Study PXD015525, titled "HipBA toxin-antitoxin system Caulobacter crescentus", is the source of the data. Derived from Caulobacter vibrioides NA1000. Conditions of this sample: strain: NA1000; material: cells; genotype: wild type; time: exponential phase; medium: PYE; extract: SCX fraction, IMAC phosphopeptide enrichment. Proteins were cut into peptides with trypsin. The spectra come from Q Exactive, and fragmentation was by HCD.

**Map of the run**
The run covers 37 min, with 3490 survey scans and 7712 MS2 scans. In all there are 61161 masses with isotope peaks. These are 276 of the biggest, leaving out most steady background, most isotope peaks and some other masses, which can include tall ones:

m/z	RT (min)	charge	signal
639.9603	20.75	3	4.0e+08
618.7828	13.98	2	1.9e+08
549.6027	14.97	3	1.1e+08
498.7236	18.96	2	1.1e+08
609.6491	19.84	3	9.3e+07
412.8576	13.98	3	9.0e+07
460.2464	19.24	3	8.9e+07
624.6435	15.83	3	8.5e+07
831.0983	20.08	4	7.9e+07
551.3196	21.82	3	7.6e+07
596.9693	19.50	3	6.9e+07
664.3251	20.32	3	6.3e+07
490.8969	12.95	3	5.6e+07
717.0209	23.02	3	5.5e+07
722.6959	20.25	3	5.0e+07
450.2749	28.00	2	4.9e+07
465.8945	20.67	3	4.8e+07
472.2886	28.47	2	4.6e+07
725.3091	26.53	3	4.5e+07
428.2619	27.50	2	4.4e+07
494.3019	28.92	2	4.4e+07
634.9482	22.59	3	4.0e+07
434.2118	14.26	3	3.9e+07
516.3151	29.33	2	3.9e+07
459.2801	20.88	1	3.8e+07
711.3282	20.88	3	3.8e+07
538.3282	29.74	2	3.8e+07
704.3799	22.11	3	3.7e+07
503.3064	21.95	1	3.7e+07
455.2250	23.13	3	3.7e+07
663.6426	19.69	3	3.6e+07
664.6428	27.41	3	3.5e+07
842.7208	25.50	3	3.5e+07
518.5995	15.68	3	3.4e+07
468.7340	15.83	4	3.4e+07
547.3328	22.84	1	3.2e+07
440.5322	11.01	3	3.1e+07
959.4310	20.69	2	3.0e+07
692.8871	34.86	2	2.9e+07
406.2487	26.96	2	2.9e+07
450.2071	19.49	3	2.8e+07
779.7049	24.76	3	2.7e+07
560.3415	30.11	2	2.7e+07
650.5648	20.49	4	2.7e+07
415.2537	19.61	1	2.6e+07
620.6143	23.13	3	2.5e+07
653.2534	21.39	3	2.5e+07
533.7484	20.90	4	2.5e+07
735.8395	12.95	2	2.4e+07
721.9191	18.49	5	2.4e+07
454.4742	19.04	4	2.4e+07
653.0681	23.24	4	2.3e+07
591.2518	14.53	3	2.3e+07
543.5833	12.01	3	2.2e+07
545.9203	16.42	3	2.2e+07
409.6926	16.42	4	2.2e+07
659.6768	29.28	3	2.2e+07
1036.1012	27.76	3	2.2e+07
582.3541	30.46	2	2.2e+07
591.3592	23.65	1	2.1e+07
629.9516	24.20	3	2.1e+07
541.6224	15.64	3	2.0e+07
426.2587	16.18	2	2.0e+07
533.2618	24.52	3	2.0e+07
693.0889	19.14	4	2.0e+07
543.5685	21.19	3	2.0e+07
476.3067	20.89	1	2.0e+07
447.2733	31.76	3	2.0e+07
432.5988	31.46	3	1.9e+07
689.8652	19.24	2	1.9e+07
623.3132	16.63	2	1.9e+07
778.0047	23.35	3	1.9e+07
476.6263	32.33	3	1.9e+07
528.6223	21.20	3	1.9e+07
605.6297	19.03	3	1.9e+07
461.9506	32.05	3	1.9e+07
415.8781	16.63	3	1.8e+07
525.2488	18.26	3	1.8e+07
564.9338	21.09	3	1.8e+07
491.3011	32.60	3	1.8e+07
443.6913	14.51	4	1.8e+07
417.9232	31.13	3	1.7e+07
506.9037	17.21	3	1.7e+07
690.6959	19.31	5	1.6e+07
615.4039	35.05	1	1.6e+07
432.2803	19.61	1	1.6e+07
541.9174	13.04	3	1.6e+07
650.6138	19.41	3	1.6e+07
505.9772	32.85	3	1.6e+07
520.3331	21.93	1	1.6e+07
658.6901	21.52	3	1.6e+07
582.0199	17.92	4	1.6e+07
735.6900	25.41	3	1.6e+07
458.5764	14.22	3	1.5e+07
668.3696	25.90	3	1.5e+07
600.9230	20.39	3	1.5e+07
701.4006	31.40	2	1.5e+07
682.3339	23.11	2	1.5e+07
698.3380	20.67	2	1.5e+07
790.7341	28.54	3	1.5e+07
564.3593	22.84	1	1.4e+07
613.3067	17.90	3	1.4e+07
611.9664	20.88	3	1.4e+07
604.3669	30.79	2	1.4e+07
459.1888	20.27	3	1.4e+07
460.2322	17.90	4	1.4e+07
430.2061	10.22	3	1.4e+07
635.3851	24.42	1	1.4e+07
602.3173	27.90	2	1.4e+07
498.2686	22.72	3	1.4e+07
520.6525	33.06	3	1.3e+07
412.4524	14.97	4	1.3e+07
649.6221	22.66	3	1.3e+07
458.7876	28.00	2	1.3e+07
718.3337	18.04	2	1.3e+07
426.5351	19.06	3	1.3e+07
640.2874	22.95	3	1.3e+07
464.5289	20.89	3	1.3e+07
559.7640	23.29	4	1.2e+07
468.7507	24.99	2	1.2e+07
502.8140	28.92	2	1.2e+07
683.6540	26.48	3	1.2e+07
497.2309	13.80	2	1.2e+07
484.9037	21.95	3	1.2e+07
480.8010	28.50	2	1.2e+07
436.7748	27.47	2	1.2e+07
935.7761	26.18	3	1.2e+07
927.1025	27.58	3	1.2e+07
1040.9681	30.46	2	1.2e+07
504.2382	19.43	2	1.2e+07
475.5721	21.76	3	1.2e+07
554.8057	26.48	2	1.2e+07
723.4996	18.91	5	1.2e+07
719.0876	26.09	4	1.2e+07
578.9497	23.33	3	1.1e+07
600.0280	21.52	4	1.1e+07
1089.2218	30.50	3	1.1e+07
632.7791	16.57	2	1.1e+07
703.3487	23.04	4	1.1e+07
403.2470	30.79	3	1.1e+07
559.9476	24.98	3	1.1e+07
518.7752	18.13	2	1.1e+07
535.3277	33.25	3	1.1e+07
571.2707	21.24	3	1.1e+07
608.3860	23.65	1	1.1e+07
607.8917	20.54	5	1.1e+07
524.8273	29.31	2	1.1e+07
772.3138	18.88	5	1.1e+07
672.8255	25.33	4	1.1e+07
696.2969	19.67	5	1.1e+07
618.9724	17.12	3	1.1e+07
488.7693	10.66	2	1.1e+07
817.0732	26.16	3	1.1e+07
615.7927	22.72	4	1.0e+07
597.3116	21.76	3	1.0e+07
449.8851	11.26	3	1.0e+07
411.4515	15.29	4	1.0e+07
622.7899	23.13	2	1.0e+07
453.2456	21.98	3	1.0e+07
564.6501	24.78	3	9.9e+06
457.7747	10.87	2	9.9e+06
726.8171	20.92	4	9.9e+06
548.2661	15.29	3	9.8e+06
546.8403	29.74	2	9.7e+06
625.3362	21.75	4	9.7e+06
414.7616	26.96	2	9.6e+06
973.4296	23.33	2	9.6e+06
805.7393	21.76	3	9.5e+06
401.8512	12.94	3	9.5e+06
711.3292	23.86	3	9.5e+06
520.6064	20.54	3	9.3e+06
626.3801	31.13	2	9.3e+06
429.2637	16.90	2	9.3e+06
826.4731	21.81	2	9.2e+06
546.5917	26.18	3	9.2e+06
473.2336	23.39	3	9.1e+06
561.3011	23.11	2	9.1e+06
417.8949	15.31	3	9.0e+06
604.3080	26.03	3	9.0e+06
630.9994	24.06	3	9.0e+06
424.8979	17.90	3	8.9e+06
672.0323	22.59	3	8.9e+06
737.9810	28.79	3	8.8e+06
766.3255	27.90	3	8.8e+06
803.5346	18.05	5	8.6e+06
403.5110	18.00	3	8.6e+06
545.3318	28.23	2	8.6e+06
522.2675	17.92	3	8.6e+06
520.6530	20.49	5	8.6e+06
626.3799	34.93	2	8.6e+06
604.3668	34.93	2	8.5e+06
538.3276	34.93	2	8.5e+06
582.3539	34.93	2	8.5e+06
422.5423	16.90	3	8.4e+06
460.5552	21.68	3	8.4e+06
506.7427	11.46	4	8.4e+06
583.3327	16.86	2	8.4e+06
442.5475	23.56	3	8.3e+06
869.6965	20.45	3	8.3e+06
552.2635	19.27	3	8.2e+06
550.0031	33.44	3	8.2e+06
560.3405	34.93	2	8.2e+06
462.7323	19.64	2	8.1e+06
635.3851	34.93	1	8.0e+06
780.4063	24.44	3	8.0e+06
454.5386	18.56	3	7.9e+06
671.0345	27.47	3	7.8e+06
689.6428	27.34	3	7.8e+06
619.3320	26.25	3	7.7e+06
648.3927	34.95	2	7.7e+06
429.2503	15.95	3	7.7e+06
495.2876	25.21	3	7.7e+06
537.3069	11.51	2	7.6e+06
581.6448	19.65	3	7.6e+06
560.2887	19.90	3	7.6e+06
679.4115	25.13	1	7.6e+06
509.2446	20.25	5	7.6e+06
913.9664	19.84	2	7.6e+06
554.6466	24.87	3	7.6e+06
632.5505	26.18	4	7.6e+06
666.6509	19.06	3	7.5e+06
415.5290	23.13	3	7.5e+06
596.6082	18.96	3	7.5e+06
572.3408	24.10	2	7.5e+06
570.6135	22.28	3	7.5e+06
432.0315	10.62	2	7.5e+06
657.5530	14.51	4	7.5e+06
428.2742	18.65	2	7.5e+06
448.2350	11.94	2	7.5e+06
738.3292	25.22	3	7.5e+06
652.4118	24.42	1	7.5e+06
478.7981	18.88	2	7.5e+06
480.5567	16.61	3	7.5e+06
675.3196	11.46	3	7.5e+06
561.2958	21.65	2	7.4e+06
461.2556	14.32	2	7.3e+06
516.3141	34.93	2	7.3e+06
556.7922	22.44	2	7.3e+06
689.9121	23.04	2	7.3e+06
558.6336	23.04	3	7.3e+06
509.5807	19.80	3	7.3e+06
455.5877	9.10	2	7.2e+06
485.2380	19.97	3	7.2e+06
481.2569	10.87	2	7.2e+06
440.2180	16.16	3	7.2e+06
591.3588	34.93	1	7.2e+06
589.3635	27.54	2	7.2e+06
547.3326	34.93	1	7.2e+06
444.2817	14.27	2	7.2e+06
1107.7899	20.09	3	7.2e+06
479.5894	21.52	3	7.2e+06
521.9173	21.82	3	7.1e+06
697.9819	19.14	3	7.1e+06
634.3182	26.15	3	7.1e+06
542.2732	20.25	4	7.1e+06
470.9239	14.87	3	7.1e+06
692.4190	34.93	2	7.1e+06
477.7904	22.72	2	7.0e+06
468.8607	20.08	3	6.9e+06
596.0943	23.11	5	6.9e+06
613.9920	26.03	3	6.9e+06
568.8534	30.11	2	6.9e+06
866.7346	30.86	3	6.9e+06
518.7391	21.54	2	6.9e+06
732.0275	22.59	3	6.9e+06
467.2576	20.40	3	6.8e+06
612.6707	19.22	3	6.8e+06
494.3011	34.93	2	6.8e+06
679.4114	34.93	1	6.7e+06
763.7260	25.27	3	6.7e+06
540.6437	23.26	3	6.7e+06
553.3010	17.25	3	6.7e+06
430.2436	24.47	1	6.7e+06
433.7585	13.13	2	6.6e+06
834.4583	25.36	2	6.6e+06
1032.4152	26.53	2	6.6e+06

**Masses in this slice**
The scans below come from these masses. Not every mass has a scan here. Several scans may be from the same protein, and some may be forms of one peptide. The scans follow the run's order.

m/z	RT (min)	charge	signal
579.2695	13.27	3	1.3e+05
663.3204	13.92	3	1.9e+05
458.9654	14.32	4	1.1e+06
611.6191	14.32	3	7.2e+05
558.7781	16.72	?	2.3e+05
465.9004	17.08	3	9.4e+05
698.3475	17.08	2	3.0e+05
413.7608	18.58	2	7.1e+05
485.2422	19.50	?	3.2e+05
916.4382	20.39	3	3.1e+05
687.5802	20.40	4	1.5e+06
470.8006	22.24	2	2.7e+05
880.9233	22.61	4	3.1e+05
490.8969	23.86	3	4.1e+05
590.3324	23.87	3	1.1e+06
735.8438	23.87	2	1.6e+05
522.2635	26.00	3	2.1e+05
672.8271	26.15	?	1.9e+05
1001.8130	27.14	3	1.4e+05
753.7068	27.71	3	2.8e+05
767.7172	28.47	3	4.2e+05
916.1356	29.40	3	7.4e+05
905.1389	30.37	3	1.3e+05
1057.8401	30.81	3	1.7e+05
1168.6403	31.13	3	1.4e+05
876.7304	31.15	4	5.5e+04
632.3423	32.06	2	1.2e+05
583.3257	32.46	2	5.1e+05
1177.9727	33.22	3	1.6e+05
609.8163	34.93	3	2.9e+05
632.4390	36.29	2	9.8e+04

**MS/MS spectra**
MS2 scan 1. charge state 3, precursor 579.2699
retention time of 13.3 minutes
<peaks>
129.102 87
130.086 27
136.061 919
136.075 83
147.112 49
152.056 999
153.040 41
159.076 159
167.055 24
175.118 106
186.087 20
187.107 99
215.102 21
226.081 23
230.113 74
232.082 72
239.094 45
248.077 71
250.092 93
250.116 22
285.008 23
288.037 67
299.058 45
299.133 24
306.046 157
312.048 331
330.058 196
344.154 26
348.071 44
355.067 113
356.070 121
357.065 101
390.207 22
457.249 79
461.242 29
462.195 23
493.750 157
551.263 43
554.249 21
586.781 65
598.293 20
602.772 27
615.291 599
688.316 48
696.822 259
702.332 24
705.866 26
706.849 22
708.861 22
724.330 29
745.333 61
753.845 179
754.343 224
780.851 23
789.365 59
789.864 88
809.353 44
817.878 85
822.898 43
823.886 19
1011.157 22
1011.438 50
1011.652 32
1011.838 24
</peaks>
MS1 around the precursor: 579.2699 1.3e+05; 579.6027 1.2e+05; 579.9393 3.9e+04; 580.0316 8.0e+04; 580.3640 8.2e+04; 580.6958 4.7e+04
Assignments: 175.118 -> y1 +R; 457.249 -> y4 +PGQ; 493.750 -> y8^2+; 551.263 -> y9^2+ +D; 586.781 -> y10^2+ +A; 615.291 -> y11^2+ +G; 696.822 -> y12^2+ +Y; 753.845 -> y13^2+ +N; 789.365 -> y14^2+ +A; 817.878 -> y15^2+ +G; 159.076 -> b2 +TG; 230.113 -> b3 +A; 344.154 -> b4 +N; 688.316 -> y12-NH3^2+; 745.333 -> y13-NH3^2+; 780.851 -> y14-NH3^2+; 809.353 -> y15-NH3^2+; 136.075 -> imm. Y; 754.343 -> y13^2+ M+1; 789.864 -> y14^2+ M+1
Top hit: TGANYGADNQMRPGQR
Reliability: very high
Protein: Glucoamylase (CCNA_02365, A0A0H3C8W2)

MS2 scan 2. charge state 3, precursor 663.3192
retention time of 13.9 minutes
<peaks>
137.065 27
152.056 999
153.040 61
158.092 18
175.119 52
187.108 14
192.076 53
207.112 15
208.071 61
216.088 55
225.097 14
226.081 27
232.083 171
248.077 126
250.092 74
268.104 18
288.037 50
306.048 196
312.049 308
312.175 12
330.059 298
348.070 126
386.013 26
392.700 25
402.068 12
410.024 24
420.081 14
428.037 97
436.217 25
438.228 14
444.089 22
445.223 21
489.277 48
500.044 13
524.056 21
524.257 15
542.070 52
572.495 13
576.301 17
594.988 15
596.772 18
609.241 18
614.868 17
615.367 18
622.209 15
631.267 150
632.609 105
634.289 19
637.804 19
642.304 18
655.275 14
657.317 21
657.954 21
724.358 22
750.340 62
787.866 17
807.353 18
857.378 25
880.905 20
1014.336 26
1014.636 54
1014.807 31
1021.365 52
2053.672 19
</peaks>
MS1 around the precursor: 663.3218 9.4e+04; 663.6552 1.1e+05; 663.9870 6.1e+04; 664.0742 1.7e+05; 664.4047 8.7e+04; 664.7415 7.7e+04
Assignments: 175.119 -> y1 +R; 489.277 -> y5; 445.223 -> y8^2+ +RED; 787.866 -> y15^2+; 880.905 -> y17^2+ +GE; 857.378 -> b9; 750.340 -> b14^2+; 158.092 -> y1-NH3; 436.217 -> y8-H2O^2+; 657.317 -> prec-H2O^3+
Top hit: ARGEEAGGEIEREDVASGR
Reliability: high
Protein: GntR-family transcriptional regulator (CCNA_01487, A0A0H3C875)

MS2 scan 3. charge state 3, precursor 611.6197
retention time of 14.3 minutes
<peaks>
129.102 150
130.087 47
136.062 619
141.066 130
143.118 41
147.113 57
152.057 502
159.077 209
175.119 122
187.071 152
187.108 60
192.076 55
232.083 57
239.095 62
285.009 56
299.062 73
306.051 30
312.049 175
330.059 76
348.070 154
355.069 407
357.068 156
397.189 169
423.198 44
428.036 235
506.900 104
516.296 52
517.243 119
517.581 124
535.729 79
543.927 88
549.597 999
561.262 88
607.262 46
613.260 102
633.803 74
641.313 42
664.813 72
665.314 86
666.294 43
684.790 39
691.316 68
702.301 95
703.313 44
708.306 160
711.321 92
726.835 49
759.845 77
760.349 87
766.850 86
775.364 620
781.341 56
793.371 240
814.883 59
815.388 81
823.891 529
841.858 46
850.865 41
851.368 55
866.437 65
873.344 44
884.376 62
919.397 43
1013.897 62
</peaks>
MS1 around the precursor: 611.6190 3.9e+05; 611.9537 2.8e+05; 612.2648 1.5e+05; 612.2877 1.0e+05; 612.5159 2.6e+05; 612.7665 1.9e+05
Assignments: 147.113 -> y1 +K; 866.437 -> y7; 633.803 -> y10^2+ +RED; 691.316 -> y11^2+ +D; 726.835 -> y12^2+ +A; 775.364 -> y13^2+ +P; 517.243 -> y13^3+; 823.891 -> y14^2+ +P; 549.597 -> y14^3+; 187.071 -> b2 +GE; 129.102 -> y1-H2O; 130.087 -> y1-NH3; 187.108 -> y2-NH3; 766.850 -> y13-NH3^2+; 814.883 -> y14-H2O^2+; 815.388 -> y14-NH3^2+; 613.260 -> b11-H2O^2+; 159.077 -> a2; 517.581 -> y13^3+ M+1
Top hit: GEPPADREDFERETGK
Reliability: high
Protein: Ferredoxin-1 (fdxA, Q45972)

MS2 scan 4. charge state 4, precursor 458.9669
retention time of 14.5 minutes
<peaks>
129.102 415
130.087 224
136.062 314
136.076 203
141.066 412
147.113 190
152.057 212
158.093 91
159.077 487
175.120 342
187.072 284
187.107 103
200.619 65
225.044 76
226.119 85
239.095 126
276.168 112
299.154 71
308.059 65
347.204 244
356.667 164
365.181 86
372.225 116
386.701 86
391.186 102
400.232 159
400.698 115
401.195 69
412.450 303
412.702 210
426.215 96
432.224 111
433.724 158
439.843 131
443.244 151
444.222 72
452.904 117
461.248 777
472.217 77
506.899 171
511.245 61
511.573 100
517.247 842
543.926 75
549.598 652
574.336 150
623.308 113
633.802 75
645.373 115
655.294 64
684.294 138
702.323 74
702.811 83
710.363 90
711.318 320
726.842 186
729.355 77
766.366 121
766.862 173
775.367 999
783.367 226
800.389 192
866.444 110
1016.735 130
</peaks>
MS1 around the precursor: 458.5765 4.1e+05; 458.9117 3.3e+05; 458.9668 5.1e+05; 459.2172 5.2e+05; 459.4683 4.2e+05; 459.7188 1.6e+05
Same neutral mass as scan 3, in a different charge state and at about the same time. Recurring here: scan 3's b2, y1, y7, y12^2+, y13^2+, y13^3+ and y14^3+.
Assignments: 147.113 -> y1 +K; 866.444 -> y7; 433.724 -> y7^2+; 726.842 -> y12^2+; 775.367 -> y13^2+ +P; 517.247 -> y13^3+; 549.598 -> y14^3+ +P; 412.450 -> y14^4+; 187.072 -> b2 +GE; 129.102 -> y1-H2O; 130.087 -> y1-NH3; 187.107 -> y2-NH3; 766.366 -> y13-H2O^2+; 159.077 -> a2; 444.222 -> internal RETG; 472.217 -> internal ADRE; 684.294 -> internal PADRED; 412.702 -> y14^4+ M+1; 766.862 -> y13-H2O^2+ M+1
Top hit: GEPPADREDFERETGK
Reliability: high
Protein: Ferredoxin-1 (fdxA, Q45972)
Probably mixed in: KDRVDDALNATR (3+, m/z 458.58): 175.120 -> y1; 276.168 -> y2; 347.204 -> y3; 400.232 -> b3; 461.248 -> y4; 645.373 -> y6; 729.355 -> b6; 800.389 -> b7

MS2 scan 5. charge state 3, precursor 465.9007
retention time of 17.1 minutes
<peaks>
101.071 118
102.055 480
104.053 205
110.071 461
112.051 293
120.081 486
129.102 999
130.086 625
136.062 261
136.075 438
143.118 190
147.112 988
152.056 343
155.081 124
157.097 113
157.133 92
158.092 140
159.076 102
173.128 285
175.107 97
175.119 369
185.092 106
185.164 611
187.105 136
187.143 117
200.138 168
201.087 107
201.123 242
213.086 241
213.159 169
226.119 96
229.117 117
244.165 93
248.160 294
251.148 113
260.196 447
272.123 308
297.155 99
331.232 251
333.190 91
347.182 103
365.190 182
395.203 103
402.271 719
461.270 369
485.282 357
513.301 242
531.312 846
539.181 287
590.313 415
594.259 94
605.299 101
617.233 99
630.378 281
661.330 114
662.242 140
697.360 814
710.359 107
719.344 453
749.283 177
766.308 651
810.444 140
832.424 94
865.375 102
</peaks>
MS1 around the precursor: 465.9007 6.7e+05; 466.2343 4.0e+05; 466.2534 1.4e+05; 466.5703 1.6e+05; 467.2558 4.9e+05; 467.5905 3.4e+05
Assignments: 147.112 -> y1 +K; 260.196 -> y2 +L; 331.232 -> y3 +A; 402.271 -> y4 +A; 531.312 -> y5 +E; 630.378 -> y6 +V; 365.190 -> b3 +NLH; 594.259 -> b5 +ND; 766.308 -> b7 +GD; 865.375 -> b8 +V; 129.102 -> y1-H2O; 130.086 -> y1-NH3; 513.301 -> y5-H2O; 347.182 -> b3-H2O; 749.283 -> b7-NH3; 200.138 -> a2; 272.123 -> internal GDV; 102.055 -> imm. E; 110.071 -> imm. H
Top hit: NLHNDGDVEAALK
Reliability: very high
Protein: Membrane-bound aldehyde dehydrogenase, large subunit (CCNA_02352, A0A0H3CA84)

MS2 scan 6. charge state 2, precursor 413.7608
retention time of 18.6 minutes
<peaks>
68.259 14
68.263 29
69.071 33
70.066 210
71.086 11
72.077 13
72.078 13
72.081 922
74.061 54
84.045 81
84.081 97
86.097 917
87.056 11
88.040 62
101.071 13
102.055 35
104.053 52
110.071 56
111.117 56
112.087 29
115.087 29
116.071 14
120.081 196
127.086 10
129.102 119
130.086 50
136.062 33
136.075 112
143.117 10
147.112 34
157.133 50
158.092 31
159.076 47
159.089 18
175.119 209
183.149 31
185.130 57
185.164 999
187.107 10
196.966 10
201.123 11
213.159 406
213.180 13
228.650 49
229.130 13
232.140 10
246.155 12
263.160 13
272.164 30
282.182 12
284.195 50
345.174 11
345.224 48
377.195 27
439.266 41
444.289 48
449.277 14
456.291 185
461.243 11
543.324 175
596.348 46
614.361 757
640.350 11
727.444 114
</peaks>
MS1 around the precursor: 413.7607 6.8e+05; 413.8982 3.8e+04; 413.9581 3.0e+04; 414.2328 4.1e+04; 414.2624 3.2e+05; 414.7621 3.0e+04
Assignments: 175.119 -> y1 +R; 246.155 -> y2 +A; 456.291 -> y4 +PL; 228.650 -> y4^2+; 543.324 -> y5 +S; 272.164 -> y5^2+; 614.361 -> y6 +A; 727.444 -> y7 +L; 213.159 -> b2 +VL; 284.195 -> b3 +A; 158.092 -> y1-NH3; 229.130 -> y2-NH3; 439.266 -> y4-NH3; 263.160 -> y5-H2O^2+; 596.348 -> y6-H2O; 185.164 -> a2; 157.133 -> internal LA-CO; 159.076 -> internal AS; 185.130 -> internal LA; 282.182 -> internal PLA; 70.066 -> imm. P; 72.081 -> imm. V; 86.097 -> imm. L/I; 112.087 -> imm. R-NH3
Top hit: VLASPLAR
Reliability: very high
Protein: Acetyltransferase component of pyruvate dehydrogenase complex (CCNA_01803, A0A0H3C893)

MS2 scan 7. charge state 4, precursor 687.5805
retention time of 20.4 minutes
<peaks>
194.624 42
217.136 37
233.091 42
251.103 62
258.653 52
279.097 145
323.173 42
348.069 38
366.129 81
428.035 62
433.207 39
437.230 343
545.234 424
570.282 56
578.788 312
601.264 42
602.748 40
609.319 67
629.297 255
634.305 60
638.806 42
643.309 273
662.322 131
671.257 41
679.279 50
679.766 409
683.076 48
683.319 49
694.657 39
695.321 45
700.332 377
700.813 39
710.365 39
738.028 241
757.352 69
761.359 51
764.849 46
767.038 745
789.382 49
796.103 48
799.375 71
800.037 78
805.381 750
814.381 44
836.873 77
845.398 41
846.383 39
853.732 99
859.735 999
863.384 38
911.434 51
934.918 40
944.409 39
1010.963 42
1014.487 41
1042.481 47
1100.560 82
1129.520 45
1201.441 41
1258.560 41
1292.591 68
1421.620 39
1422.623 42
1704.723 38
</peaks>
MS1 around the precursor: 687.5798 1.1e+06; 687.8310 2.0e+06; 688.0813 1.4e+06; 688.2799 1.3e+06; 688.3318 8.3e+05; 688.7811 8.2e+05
Assignments: 258.653 -> y4^2+; 323.173 -> y5^2+ +E; 437.230 -> y7^2+ +VE; 578.788 -> y10^2+ +PAD; 643.309 -> y11^2+ +E; 764.849 -> y13^2+ +QD; 836.873 -> y15^2+ +GS; 629.297 -> y17^3+ +GR; 662.322 -> y18^3+ +V; 700.332 -> y19^3+ +N; 738.028 -> y20^3+ +L; 767.038 -> y21^3+ +S; 805.381 -> y22^3+ +D; 859.735 -> y23^3+ +Y; 757.352 -> y6-NH3; 1042.481 -> y9-NH3; 570.282 -> y10-NH3^2+; 634.305 -> y11-H2O^2+; 934.918 -> y17-NH3^2+; 845.398 -> b8-NH3; 683.076 -> prec-H2O^4+; 683.319 -> prec-NH3^4+; 251.103 -> internal YD-CO; 279.097 -> internal YD; 366.129 -> internal YDS
Top hit: GIYDSLNVGRGSQDEPADVEENRAR
Reliability: very high
Protein: Purine nucleoside phosphorylase (CCNA_00523, A0A0H3C4W1)

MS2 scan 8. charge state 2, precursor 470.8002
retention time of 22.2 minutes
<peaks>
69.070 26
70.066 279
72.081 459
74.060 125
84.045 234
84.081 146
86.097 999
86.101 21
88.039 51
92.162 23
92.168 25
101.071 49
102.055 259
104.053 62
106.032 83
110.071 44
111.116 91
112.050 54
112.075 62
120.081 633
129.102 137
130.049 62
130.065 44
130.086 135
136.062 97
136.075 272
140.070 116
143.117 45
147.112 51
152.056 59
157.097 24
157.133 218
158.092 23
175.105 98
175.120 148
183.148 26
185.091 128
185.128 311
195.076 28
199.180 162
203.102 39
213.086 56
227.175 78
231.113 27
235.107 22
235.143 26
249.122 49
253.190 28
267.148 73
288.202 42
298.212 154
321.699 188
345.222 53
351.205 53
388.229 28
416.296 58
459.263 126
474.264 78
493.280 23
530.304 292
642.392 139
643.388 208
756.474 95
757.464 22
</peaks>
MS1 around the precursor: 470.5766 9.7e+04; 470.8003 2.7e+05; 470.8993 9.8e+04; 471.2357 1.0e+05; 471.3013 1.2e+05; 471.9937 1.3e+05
Assignments: 175.120 -> y1 +R; 388.229 -> y4 +AAA; 459.263 -> y5 +A; 530.304 -> y6 +A; 643.388 -> y7 +I; 756.474 -> y8 +L; 185.128 -> b2 +AL; 298.212 -> b3 +L; 158.092 -> y1-NH3; 157.133 -> a2; 86.097 -> imm. L/I
Top hit: ALLIAAAAAR
Reliability: very high
Protein: Membrane-bound aldehyde dehydrogenase, large subunit (CCNA_02352, A0A0H3CA84)

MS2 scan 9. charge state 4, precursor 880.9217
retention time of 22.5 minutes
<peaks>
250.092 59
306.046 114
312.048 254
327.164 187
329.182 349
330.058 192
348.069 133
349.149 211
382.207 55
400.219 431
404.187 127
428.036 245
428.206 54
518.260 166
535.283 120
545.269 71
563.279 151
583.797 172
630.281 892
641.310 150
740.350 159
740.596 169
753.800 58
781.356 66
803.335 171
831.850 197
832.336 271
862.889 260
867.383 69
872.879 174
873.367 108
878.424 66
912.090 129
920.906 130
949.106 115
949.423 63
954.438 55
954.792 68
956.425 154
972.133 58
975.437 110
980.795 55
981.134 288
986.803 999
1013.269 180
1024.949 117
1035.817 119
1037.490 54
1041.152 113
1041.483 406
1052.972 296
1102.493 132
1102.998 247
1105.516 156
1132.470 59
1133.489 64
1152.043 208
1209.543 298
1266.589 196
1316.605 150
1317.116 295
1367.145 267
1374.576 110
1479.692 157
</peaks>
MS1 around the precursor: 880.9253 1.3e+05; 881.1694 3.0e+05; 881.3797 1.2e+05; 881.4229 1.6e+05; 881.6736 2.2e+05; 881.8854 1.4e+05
Assignments: 583.797 -> y9^2+; 641.310 -> y10^2+ +D; 862.889 -> y15^2+; 1052.972 -> y19^2+; 1102.493 -> y20^2+ +V; 1152.043 -> y21^2+ +V; 1209.543 -> y22^2+ +D; 1367.145 -> y25^2+ +TTI; 954.438 -> y26^3+ +Q; 1479.692 -> y27^2+ +P; 986.803 -> y27^3+; 1041.152 -> y28^3+ +Y; 329.182 -> b3 +TLN; 400.219 -> b4 +A; 563.279 -> b5 +Y; 1316.605 -> b25^2+; 382.207 -> b4-H2O; 545.269 -> b5-H2O; 535.283 -> a5; 327.164 -> internal PQT; 349.149 -> internal NAY; 1041.483 -> y28^3+ M+1; 1102.998 -> y20^2+ M+1; 1317.116 -> b25^2+ M+1
Top hit: TLNAYPQTTIDVVGHADSSGPDDYNQTLSERR
Reliability: high
Protein: Outer membrane protein (CCNA_00201, A0A0H3C5D4)

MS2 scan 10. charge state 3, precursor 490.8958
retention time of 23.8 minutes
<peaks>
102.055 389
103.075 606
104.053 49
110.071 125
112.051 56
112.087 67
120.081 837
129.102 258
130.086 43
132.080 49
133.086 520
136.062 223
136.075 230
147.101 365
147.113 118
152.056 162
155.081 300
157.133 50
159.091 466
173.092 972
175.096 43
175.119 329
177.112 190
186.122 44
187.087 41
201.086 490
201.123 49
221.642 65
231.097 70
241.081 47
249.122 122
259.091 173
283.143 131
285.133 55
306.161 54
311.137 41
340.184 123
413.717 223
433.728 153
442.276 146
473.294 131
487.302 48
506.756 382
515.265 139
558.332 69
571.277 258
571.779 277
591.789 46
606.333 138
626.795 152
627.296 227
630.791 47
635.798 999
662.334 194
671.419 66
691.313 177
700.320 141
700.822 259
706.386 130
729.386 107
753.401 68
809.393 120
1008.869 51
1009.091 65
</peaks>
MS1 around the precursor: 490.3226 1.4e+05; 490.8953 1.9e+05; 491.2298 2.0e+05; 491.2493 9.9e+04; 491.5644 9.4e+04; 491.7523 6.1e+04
Assignments: 175.119 -> y1 +R; 340.184 -> y5^2+; 413.717 -> y6^2+ +F; 506.756 -> y7^2+ +W; 571.277 -> y8^2+ +E; 635.798 -> y9^2+ +E; 700.320 -> y10^2+ +E; 201.086 -> b2 +AE; 515.265 -> y4-NH3; 662.334 -> y5-NH3; 809.393 -> y6-NH3; 626.795 -> y9-H2O^2+; 691.313 -> y10-H2O^2+; 173.092 -> a2; 231.097 -> internal EE-CO; 241.081 -> internal EE-H2O; 259.091 -> internal EE; 102.055 -> imm. E; 112.087 -> imm. R-NH3; 120.081 -> imm. F; 159.091 -> imm. W; 571.779 -> y8^2+ M+1; 627.296 -> y9-H2O^2+ M+1
Top hit: AEEEWFFSNRR
Reliability: very high
Protein: Purine nucleoside phosphorylase (CCNA_00523, A0A0H3C4W1)

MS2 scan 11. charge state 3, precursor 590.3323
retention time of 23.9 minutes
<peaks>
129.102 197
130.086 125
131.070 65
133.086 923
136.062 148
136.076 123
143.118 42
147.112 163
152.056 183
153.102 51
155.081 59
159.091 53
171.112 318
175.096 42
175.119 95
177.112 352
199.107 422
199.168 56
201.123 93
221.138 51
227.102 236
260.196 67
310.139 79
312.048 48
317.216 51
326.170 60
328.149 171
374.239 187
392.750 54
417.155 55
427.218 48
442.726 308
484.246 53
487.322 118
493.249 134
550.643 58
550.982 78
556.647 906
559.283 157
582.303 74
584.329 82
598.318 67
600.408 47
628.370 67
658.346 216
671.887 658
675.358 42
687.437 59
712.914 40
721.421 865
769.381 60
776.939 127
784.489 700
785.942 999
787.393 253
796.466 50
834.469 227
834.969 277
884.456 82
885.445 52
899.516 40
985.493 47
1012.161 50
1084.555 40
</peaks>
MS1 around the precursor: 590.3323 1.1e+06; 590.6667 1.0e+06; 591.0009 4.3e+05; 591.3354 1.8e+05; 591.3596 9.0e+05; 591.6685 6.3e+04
Assignments: 147.112 -> y1 +K; 260.196 -> y2 +L; 317.216 -> y3 +G; 374.239 -> y4 +G; 487.322 -> y5 +L; 600.408 -> y6 +L; 687.437 -> y7 +S; 784.489 -> y8 +P; 392.750 -> y8^2+; 899.516 -> y9 +D; 628.370 -> y12^2+ +TRV; 671.887 -> y13^2+ +S; 721.421 -> y14^2+ +V; 785.942 -> y15^2+ +E; 834.469 -> y16^2+ +P; 556.647 -> y16^3+; 199.107 -> b2 +TP; 328.149 -> b3 +E; 427.218 -> b4 +V; 985.493 -> b9; 493.249 -> b9^2+; 129.102 -> y1-H2O; 130.086 -> y1-NH3; 712.914 -> y14-NH3^2+; 776.939 -> y15-H2O^2+; 310.139 -> b3-H2O; 484.246 -> b9-H2O^2+; 171.112 -> a2; 584.329 -> prec-H2O^3+; 201.123 -> internal SL; 227.102 -> internal PE; 326.170 -> internal PEV; 834.969 -> y16^2+ M+1
Top hit: TPEVSTRVDPSLLGGLK
Reliability: very high
Protein: ATP synthase subunit delta (atpH, B8H5I3)

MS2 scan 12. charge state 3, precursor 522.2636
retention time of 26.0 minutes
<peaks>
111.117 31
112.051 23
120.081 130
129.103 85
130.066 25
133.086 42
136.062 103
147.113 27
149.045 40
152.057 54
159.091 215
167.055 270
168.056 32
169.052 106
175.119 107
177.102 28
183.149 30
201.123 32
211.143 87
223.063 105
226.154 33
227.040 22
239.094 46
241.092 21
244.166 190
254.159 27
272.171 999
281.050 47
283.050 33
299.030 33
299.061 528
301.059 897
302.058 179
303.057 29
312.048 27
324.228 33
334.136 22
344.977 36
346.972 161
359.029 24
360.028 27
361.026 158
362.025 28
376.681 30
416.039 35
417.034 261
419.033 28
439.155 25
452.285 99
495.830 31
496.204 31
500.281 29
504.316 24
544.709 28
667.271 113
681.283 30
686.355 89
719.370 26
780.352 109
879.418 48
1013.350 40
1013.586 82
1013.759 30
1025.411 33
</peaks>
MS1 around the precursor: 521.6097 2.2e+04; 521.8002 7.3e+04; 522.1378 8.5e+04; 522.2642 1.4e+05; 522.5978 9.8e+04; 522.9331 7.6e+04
Assignments: 175.119 -> y1 +R; 272.171 -> y2 +P; 500.281 -> y4 +LD; 686.355 -> y5 +W; 667.271 -> b6; 334.136 -> b6^2+; 780.352 -> b7 +L; 879.418 -> b8 +V; 254.159 -> y2-H2O; 201.123 -> a2; 439.155 -> internal DDHA; 159.091 -> imm. W
Top hit: VEDDHALVWLDPR
Reliability: very high
Protein: MutT/nudix family hydrolase (CCNA_01184, A0A0H3C7B5)

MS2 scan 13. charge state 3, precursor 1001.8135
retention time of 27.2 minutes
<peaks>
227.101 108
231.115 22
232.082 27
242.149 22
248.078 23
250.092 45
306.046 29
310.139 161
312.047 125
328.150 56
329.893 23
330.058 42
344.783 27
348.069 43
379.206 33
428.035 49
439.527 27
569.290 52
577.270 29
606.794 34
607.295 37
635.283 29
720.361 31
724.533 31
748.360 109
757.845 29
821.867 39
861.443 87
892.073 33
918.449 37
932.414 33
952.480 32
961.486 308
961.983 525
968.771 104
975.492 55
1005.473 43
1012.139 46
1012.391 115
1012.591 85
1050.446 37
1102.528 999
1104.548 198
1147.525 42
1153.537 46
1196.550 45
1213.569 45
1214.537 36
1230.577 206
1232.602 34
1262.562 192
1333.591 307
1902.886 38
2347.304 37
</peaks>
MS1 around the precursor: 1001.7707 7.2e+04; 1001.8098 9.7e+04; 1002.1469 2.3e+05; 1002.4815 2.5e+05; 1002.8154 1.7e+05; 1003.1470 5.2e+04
Assignments: 379.206 -> y3 +GFR; 918.449 -> y7; 1005.473 -> y8 +S; 1102.528 -> y9 +P; 1230.577 -> y10 +Q; 635.283 -> b5; 748.360 -> b6 +I; 861.443 -> b7 +L; 975.492 -> b8 +N; 1147.525 -> b10 +GD; 1262.562 -> b11 +D; 1333.591 -> b12 +A; 1213.569 -> y10-NH3; 606.794 -> y10-H2O^2+; 607.295 -> y10-NH3^2+; 821.867 -> b15-H2O^2+; 720.361 -> a6; 227.101 -> internal PE; 242.149 -> internal LQ; 310.139 -> internal PET-H2O; 328.150 -> internal PET; 569.290 -> internal PETLQ
Top hit: AEDRYILNGDDAPETLQPSFTYQGFR
Reliability: high
Protein: alpha-L-rhamnosidase (CCNA_01029, A0A0H3C8G4)

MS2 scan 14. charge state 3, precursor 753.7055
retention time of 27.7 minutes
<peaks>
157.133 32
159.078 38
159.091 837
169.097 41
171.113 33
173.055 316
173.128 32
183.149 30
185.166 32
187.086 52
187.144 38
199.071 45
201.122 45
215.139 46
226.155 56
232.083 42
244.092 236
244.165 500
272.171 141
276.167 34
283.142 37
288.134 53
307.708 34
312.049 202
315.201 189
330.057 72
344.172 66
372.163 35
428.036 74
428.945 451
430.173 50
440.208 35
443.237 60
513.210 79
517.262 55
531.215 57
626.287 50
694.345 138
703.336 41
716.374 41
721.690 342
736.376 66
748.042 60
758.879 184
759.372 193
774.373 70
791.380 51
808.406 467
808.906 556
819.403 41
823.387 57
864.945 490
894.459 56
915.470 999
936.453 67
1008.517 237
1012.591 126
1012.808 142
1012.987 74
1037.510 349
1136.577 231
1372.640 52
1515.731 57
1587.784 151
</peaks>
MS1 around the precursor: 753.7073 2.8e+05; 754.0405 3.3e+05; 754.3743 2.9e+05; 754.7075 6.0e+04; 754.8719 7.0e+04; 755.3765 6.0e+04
Assignments: 244.165 -> y2 +PK; 315.201 -> y3 +A; 517.262 -> y5 +SD; 703.336 -> y6 +W; 774.373 -> y7 +A; 694.345 -> y12^2+; 758.879 -> y13^2+ +E; 808.406 -> y14^2+ +V; 864.945 -> y15^2+ +I; 915.470 -> y16^2+ +T; 1008.517 -> y17^2+ +W; 173.055 -> b2 +DG; 244.092 -> b3 +A; 430.173 -> b4 +W; 531.215 -> b5 +T; 1372.640 -> b12; 226.155 -> y2-H2O; 513.210 -> b5-H2O; 626.287 -> b6-H2O; 748.042 -> prec-NH3^3+; 169.097 -> internal AP; 187.144 -> internal TI-CO; 215.139 -> internal TI; 288.134 -> internal WT; 159.091 -> imm. W; 808.906 -> y14^2+ M+1
Top hit: DGAWTIVETQRDIAWSDAPK
Reliability: very high
Protein: Uncharacterized protein (CCNA_02100, A0A0H3CB36)
Probably mixed in: GAGWVTAEYGMLPR (2+, m/z 754.37): 272.171 -> y2; 372.163 -> b4; 736.376 -> y6; 936.453 -> y8; 1037.510 -> y9; 1136.577 -> y10

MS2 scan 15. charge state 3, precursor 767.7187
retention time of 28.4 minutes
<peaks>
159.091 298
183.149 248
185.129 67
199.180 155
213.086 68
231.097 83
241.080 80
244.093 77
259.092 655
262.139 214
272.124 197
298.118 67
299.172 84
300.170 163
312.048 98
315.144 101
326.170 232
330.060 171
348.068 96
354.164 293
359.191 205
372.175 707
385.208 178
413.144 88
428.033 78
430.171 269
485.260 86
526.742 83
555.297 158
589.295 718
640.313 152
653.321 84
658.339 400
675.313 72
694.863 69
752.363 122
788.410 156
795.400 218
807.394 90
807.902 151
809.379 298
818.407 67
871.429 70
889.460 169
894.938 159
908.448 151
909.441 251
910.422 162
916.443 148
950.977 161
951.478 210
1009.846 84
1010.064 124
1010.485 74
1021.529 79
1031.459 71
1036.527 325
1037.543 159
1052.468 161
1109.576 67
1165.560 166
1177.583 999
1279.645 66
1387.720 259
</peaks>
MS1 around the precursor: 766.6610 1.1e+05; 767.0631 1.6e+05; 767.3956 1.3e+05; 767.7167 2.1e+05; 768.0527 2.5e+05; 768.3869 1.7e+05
Assignments: 262.139 -> y2 +DK; 658.339 -> y6; 795.400 -> y7 +H; 910.422 -> y8 +D; 1177.583 -> y11 +PAV; 589.295 -> y11^2+; 1387.720 -> y13 +PI; 259.092 -> b2 +EE; 372.175 -> b3 +L; 485.260 -> b4 +I; 807.394 -> y15-NH3^2+; 241.080 -> b2-H2O; 354.164 -> b3-H2O; 653.321 -> b5-H2O; 231.097 -> a2; 185.129 -> internal LA; 213.086 -> internal DP; 244.093 -> internal QD; 300.170 -> internal IW; 315.144 -> internal WQ; 326.170 -> internal DPI; 430.171 -> internal WQD; 159.091 -> imm. W; 807.902 -> y15-NH3^2+ M+1
Top hit: EELIWQDPIPAVDHPLADDK
Reliability: high
Protein: Catalase-peroxidase (katG, O31066)

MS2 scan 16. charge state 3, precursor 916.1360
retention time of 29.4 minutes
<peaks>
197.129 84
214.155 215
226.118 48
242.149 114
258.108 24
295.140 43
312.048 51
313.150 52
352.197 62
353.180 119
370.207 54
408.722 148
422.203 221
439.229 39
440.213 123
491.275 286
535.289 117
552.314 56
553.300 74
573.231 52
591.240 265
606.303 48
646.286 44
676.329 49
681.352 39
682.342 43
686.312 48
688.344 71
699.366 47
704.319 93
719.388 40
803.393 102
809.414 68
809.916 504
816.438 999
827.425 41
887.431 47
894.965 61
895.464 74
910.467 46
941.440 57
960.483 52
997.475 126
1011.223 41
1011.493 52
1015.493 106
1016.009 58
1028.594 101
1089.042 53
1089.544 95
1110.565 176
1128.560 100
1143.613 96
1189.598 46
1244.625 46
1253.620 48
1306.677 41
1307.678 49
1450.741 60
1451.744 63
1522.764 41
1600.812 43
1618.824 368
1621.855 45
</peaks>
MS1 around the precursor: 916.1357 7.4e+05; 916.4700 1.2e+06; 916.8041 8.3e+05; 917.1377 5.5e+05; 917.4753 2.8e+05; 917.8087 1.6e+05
Assignments: 491.275 -> y4; 606.303 -> y5 +D; 719.388 -> y6 +L; 816.438 -> y7 +P; 408.722 -> y7^2+; 1028.594 -> y9 +LV; 1143.613 -> y10 +D; 1306.677 -> y11 +Y; 1450.741 -> y13 +GS; 1618.824 -> y15 +PA; 809.916 -> y15^2+; 894.965 -> y17^2+ +GI; 960.483 -> y18^2+ +M; 1089.042 -> y20^2+ +EQ; 242.149 -> b2 +QI; 370.207 -> b3 +Q; 699.366 -> b6 +SLE; 827.425 -> b7 +Q; 1015.493 -> b9 +MG; 1128.560 -> b10 +I; 295.140 -> y5-NH3^2+; 688.344 -> y12-H2O^2+; 1600.812 -> y15-H2O; 1016.009 -> y19-NH3^2+; 1244.625 -> y23-NH3^2+; 352.197 -> b3-H2O; 353.180 -> b3-NH3; 439.229 -> b4-H2O; 440.213 -> b4-NH3; 552.314 -> b5-H2O; 553.300 -> b5-NH3; 681.352 -> b6-H2O; 682.342 -> b6-NH3; 809.414 -> b7-H2O; 941.440 -> b8-NH3; 997.475 -> b9-H2O; 1110.565 -> b10-H2O; 214.155 -> a2; 910.467 -> prec-NH3^3+; 197.129 -> internal VP; 226.118 -> internal PAG; 258.108 -> internal EQ; 313.150 -> internal PAGS; 591.240 -> internal PAGSYD; 895.464 -> y17^2+ M+1; 1089.544 -> y20^2+ M+1; 1307.678 -> y11 M+1; 1451.744 -> y13 M+1
Top hit: QIQSLEQMGIPAGSYDLVPLDGMRK
Reliability: very high
Protein: Acetyltransferase component of pyruvate dehydrogenase complex (CCNA_01803, A0A0H3C893)

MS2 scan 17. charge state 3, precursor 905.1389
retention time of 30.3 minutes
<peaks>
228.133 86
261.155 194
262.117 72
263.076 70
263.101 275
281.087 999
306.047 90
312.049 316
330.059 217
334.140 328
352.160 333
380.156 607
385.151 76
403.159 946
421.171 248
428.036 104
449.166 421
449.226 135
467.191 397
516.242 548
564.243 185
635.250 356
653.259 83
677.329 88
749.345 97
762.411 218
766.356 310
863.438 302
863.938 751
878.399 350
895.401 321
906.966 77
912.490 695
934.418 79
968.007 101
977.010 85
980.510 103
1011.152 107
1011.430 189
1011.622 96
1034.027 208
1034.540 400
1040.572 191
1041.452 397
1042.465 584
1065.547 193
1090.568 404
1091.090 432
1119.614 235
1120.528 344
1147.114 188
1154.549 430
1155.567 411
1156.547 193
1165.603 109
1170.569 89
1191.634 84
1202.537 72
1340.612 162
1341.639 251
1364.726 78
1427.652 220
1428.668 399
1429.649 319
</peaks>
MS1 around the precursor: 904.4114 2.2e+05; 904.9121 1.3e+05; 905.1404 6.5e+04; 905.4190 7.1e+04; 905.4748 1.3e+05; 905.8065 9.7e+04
Assignments: 1040.572 -> y10; 912.490 -> y18^2+; 977.010 -> y19^2+ +E; 1034.027 -> y20^2+ +N; 1090.568 -> y21^2+ +I; 1147.114 -> y22^2+ +I; 263.101 -> b2 +(fo)-SF; 334.140 -> b3 +A; 421.171 -> b4 +S; 762.411 -> y15-H2O^2+; 968.007 -> y19-H2O^2+; 403.159 -> b4-H2O; 516.242 -> b5-H2O; 1154.549 -> b11-H2O; 228.133 -> internal VGA
Top hit: (fo)-SFASIINEPQGAIMSVGAGEQRPVVK
Reliability: very low
Also possible: S(fo)FASIINEPQGAIMSVGAGEQRPVVK (very low)
Positional isomers that this scan does not fully resolve.
Protein: Acetyltransferase component of pyruvate dehydrogenase complex (CCNA_01803, A0A0H3C893), if the peptide is right

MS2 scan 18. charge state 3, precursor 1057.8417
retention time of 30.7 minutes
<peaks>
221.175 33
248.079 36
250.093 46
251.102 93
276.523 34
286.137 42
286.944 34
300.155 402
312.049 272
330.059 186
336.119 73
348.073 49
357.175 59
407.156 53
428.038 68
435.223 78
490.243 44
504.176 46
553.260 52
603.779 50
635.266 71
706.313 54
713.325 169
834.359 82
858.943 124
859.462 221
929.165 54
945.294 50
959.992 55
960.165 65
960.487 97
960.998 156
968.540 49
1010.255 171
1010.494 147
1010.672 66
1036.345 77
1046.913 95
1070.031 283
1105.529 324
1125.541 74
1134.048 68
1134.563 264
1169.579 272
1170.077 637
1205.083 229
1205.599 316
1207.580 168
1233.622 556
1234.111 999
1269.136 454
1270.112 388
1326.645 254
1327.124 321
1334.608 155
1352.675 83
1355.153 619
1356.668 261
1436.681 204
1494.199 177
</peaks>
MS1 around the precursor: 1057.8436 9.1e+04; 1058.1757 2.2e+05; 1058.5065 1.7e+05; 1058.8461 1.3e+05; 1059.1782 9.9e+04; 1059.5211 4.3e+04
Assignments: 490.243 -> y3 +WER; 1105.529 -> y8; 553.260 -> y8^2+; 858.943 -> y13^2+; 959.992 -> y15^2+ +SD; 1070.031 -> y17^2+ +GY; 1134.048 -> y18^2+ +Q; 1169.579 -> y19^2+ +A; 1205.083 -> y20^2+ +A; 1233.622 -> y21^2+ +G; 1269.136 -> y22^2+ +A; 1326.645 -> y23^2+ +D; 1355.153 -> y24^2+ +G; 1436.681 -> y25^2+ +Y; 1494.199 -> y26^2+ +D; 300.155 -> b3 +LAD; 635.266 -> b6 +YGD; 706.313 -> b7 +A; 834.359 -> b9 +GA; 1125.541 -> y18-NH3^2+; 251.102 -> internal YS; 336.119 -> internal DYG; 407.156 -> internal ADYG; 960.487 -> y15^2+ M+1; 1170.077 -> y19^2+ M+1
Top hit: LADYGDAGAAQGYSDRLLQTPEFLEWER
Reliability: very high
Protein: Glutathione S-transferase (CCNA_02569, A0A0H3CA44)

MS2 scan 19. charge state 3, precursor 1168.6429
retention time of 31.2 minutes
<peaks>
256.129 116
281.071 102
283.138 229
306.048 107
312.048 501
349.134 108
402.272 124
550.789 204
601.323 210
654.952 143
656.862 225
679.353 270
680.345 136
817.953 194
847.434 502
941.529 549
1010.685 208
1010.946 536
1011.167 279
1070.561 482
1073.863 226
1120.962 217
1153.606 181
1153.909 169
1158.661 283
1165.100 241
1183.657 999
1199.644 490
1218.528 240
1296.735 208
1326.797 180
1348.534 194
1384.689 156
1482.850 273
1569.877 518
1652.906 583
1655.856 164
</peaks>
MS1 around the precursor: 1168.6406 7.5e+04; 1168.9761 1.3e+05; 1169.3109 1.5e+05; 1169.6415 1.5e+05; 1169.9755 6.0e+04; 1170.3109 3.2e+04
Assignments: 402.272 -> y4; 941.529 -> y9; 1070.561 -> y10 +E; 1183.657 -> y11 +I; 1296.735 -> y12 +I; 1652.906 -> y16; 679.353 -> b6; 847.434 -> b8 +PA; 550.789 -> b11^2+ +PVG; 1199.644 -> b12 +V; 656.862 -> b13^2+ +I; 1482.850 -> b15 +VA; 1569.877 -> b16 +S; 817.953 -> y16-H2O^2+; 256.129 -> internal ASP; 283.138 -> internal PAN
Top hit: HLADLEPAPVGVIVASPANPTGTIIEPAELEAIAK
Reliability: high
Protein: Aminotransferase (CCNA_02539, A0A0H3CCD5)

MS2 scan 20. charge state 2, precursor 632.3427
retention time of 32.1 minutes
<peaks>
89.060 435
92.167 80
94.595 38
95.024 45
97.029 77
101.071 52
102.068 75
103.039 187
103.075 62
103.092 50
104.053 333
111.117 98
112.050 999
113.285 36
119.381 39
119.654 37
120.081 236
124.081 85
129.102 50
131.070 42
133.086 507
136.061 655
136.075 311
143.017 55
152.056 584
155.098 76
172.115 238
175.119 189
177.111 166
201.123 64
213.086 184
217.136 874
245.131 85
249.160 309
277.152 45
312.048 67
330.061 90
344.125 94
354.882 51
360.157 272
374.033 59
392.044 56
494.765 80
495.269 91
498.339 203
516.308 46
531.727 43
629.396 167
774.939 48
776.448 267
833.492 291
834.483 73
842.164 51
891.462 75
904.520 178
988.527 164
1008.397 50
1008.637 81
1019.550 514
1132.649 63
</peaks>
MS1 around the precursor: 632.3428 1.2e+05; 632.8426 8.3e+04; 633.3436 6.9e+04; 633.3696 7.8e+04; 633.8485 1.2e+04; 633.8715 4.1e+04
Assignments: 175.119 -> y1 +R; 516.308 -> y4 +ELV; 629.396 -> y5 +L; 833.492 -> y7 +GF; 904.520 -> y8 +A; 1019.550 -> y9 +D; 245.131 -> b2 +ML; 360.157 -> b3 +D; 217.136 -> a2; 104.053 -> imm. M; 120.081 -> imm. F
Top hit: MLDAGFLELVR
Reliability: very high
Protein: Glucoamylase (CCNA_02365, A0A0H3C8W2)

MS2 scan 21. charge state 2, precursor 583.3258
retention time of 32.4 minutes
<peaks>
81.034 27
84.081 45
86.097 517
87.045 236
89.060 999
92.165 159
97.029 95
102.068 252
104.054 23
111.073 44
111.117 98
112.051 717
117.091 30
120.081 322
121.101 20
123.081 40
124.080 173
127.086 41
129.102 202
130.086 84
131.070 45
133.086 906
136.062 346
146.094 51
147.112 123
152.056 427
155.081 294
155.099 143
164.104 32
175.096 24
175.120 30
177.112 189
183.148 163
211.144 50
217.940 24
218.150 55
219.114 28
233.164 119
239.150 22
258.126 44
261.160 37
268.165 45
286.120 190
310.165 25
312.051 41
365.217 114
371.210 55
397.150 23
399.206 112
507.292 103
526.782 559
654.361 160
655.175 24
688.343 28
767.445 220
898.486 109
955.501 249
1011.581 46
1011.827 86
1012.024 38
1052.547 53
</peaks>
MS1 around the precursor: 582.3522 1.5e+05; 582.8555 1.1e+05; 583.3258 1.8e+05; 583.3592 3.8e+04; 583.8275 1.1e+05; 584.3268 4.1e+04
Assignments: 147.112 -> y1 +K; 218.150 -> y2 +A; 365.217 -> y3 +F; 507.292 -> y5 +AA; 654.361 -> y6 +F; 767.445 -> y7 +L; 898.486 -> y8 +M; 955.501 -> y9 +G; 526.782 -> y10^2+ +P; 211.144 -> b2 +LP; 268.165 -> b3 +G; 399.206 -> b4 +M; 129.102 -> y1-H2O; 130.086 -> y1-NH3; 183.148 -> a2; 371.210 -> a4; 286.120 -> internal PGM; 84.081 -> imm. K-NH3; 86.097 -> imm. L/I; 104.054 -> imm. M; 120.081 -> imm. F
Top hit: LPGMLFAAFAK
Reliability: very high
Protein: Membrane-bound aldehyde dehydrogenase, large subunit (CCNA_02352, A0A0H3CA84)

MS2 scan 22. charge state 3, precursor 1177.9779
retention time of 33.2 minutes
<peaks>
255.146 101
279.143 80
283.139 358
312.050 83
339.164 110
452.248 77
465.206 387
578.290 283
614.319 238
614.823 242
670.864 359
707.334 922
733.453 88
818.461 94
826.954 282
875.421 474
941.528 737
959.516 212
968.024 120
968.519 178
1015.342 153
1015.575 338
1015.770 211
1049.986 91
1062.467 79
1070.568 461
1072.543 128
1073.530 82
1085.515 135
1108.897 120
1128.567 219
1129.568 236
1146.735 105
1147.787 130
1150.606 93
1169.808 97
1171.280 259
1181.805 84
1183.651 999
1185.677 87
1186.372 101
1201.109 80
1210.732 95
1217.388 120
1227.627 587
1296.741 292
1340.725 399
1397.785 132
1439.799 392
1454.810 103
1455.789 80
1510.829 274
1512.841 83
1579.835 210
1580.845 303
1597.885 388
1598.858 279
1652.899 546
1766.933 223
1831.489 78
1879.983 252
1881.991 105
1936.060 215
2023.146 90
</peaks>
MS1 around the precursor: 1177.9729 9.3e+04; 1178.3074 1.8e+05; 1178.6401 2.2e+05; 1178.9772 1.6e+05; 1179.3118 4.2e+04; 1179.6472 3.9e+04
Assignments: 941.528 -> y9; 1070.568 -> y10 +E; 1183.651 -> y11 +I; 1296.741 -> y12 +I; 1397.785 -> y13 +T; 1454.810 -> y14 +G; 1652.899 -> y16 +PT; 826.954 -> y16^2+; 1766.933 -> y17 +N; 968.024 -> y19^2+ +PA; 279.143 -> b2 +(fo)-HL; 465.206 -> b4 +AD; 578.290 -> b5 +L; 707.334 -> b6 +E; 875.421 -> b8 +PA; 1128.567 -> b11 +PVG; 1227.627 -> b12 +V; 614.319 -> b12^2+; 1340.725 -> b13 +I; 670.864 -> b13^2+; 1439.799 -> b14 +V; 1510.829 -> b15 +A; 1879.983 -> b19; 959.516 -> y19-NH3^2+; 1579.835 -> b16-H2O; 283.139 -> internal PAN; 614.823 -> b12^2+ M+1; 968.519 -> y19^2+ M+1; 1129.568 -> b11 M+1; 1580.845 -> b16-H2O M+1
Top hit: (fo)-HLADLEPAPVGVIVASPANPTGTIIEPAELEAIAK
Reliability: very low
Protein: Aminotransferase (CCNA_02539, A0A0H3CCD5), if the peptide is right

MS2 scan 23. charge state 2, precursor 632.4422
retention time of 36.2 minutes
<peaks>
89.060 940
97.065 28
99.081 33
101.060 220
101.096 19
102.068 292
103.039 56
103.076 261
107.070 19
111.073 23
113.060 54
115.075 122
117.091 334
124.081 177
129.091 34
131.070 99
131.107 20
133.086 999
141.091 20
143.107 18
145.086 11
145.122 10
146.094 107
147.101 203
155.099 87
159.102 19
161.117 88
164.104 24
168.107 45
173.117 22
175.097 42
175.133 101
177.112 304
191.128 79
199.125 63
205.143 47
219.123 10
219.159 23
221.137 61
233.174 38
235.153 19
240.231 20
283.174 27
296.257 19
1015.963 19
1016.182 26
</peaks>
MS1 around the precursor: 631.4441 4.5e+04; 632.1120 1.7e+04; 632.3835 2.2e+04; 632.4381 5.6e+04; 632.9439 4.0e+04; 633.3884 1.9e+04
Assignments: no ion series assigned
Top hit: no peptide assigned

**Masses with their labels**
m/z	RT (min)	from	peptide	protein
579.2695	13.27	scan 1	TGANYGADNQMRPGQR	Glucoamylase (A0A0H3C8W2)
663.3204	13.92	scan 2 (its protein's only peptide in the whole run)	ARGEEAGGEIEREDVASGR	GntR-family transcriptional regulator (A0A0H3C875) (rests on one peptide)
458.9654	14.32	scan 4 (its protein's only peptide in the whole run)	GEPPADREDFERETGK	fdxA (rests on one peptide)
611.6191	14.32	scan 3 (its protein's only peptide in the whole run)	GEPPADREDFERETGK	fdxA (rests on one peptide)
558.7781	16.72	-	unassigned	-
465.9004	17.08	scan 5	NLHNDGDVEAALK	Membrane-bound aldehyde dehydrogenase, large subunit (A0A0H3CA84)
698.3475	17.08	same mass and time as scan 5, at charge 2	NLHNDGDVEAALK	Membrane-bound aldehyde dehydrogenase, large subunit (A0A0H3CA84)
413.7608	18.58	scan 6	VLASPLAR	Acetyltransferase component of pyruvate dehydrogenase complex (A0A0H3C893)
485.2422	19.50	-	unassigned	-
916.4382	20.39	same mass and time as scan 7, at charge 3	GIYDSLNVGRGSQDEPADVEENRAR	Purine nucleoside phosphorylase (A0A0H3C4W1)
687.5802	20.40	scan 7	GIYDSLNVGRGSQDEPADVEENRAR	Purine nucleoside phosphorylase (A0A0H3C4W1)
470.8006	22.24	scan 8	ALLIAAAAAR	Membrane-bound aldehyde dehydrogenase, large subunit (A0A0H3CA84)
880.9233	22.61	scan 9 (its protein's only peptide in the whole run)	TLNAYPQTTIDVVGHADSSGPDDYNQTLSERR	Outer membrane protein (A0A0H3C5D4) (rests on one peptide)
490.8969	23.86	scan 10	AEEEWFFSNRR	Purine nucleoside phosphorylase (A0A0H3C4W1)
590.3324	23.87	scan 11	TPEVSTRVDPSLLGGLK	atpH
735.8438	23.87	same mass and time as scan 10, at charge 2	AEEEWFFSNRR	Purine nucleoside phosphorylase (A0A0H3C4W1)
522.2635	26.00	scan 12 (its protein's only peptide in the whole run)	VEDDHALVWLDPR	MutT/nudix family hydrolase (A0A0H3C7B5) (rests on one peptide)
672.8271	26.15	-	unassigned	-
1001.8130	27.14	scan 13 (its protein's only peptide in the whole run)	AEDRYILNGDDAPETLQPSFTYQGFR	alpha-L-rhamnosidase (A0A0H3C8G4) (rests on one peptide)
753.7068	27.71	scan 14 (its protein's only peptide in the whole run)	DGAWTIVETQRDIAWSDAPK	Uncharacterized protein (A0A0H3CB36) (rests on one peptide)
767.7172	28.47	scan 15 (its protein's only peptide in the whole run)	EELIWQDPIPAVDHPLADDK	katG (rests on one peptide)
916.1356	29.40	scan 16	QIQSLEQMGIPAGSYDLVPLDGMRK	Acetyltransferase component of pyruvate dehydrogenase complex (A0A0H3C893)
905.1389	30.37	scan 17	(fo)-SFASIINEPQGAIMSVGAGEQRPVVK (only a guess)	Acetyltransferase component of pyruvate dehydrogenase complex (A0A0H3C893), if the peptide is right
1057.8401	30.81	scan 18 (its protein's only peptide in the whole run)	LADYGDAGAAQGYSDRLLQTPEFLEWER	Glutathione S-transferase (A0A0H3CA44) (rests on one peptide)
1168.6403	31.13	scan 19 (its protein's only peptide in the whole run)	HLADLEPAPVGVIVASPANPTGTIIEPAELEAIAK	Aminotransferase (A0A0H3CCD5) (rests on one peptide)
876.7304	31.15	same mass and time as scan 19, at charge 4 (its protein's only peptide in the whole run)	HLADLEPAPVGVIVASPANPTGTIIEPAELEAIAK	Aminotransferase (A0A0H3CCD5) (rests on one peptide)
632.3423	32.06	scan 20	MLDAGFLELVR	Glucoamylase (A0A0H3C8W2)
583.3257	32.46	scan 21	LPGMLFAAFAK	Membrane-bound aldehyde dehydrogenase, large subunit (A0A0H3CA84)
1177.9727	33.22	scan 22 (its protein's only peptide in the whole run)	(fo)-HLADLEPAPVGVIVASPANPTGTIIEPAELEAIAK (only a guess)	Aminotransferase (A0A0H3CCD5), if the peptide is right (rests on one peptide)
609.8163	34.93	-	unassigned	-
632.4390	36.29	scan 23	unassigned	-

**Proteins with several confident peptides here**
- Scans 1 and 20: 2 peptides of Glucoamylase (CCNA_02365, A0A0H3C8W2). These scans cover residues 576-586 and 645-660 of its 771 residues.
- Scans 5, 8 and 21: 3 peptides of Membrane-bound aldehyde dehydrogenase, large subunit (CCNA_02352, A0A0H3CA84). These scans cover residues 126-135, 215-225 and 315-327 of its 724 residues.
- Scans 6 and 16: 2 peptides of Acetyltransferase component of pyruvate dehydrogenase complex (CCNA_01803, A0A0H3C893). These scans cover residues 124-131 and 188-212 of its 428 residues. Scan 17 may belong here too.
- Scans 7 and 10: 2 peptides of Purine nucleoside phosphorylase (CCNA_00523, A0A0H3C4W1). These scans cover residues 34-58 and 231-241 of its 261 residues.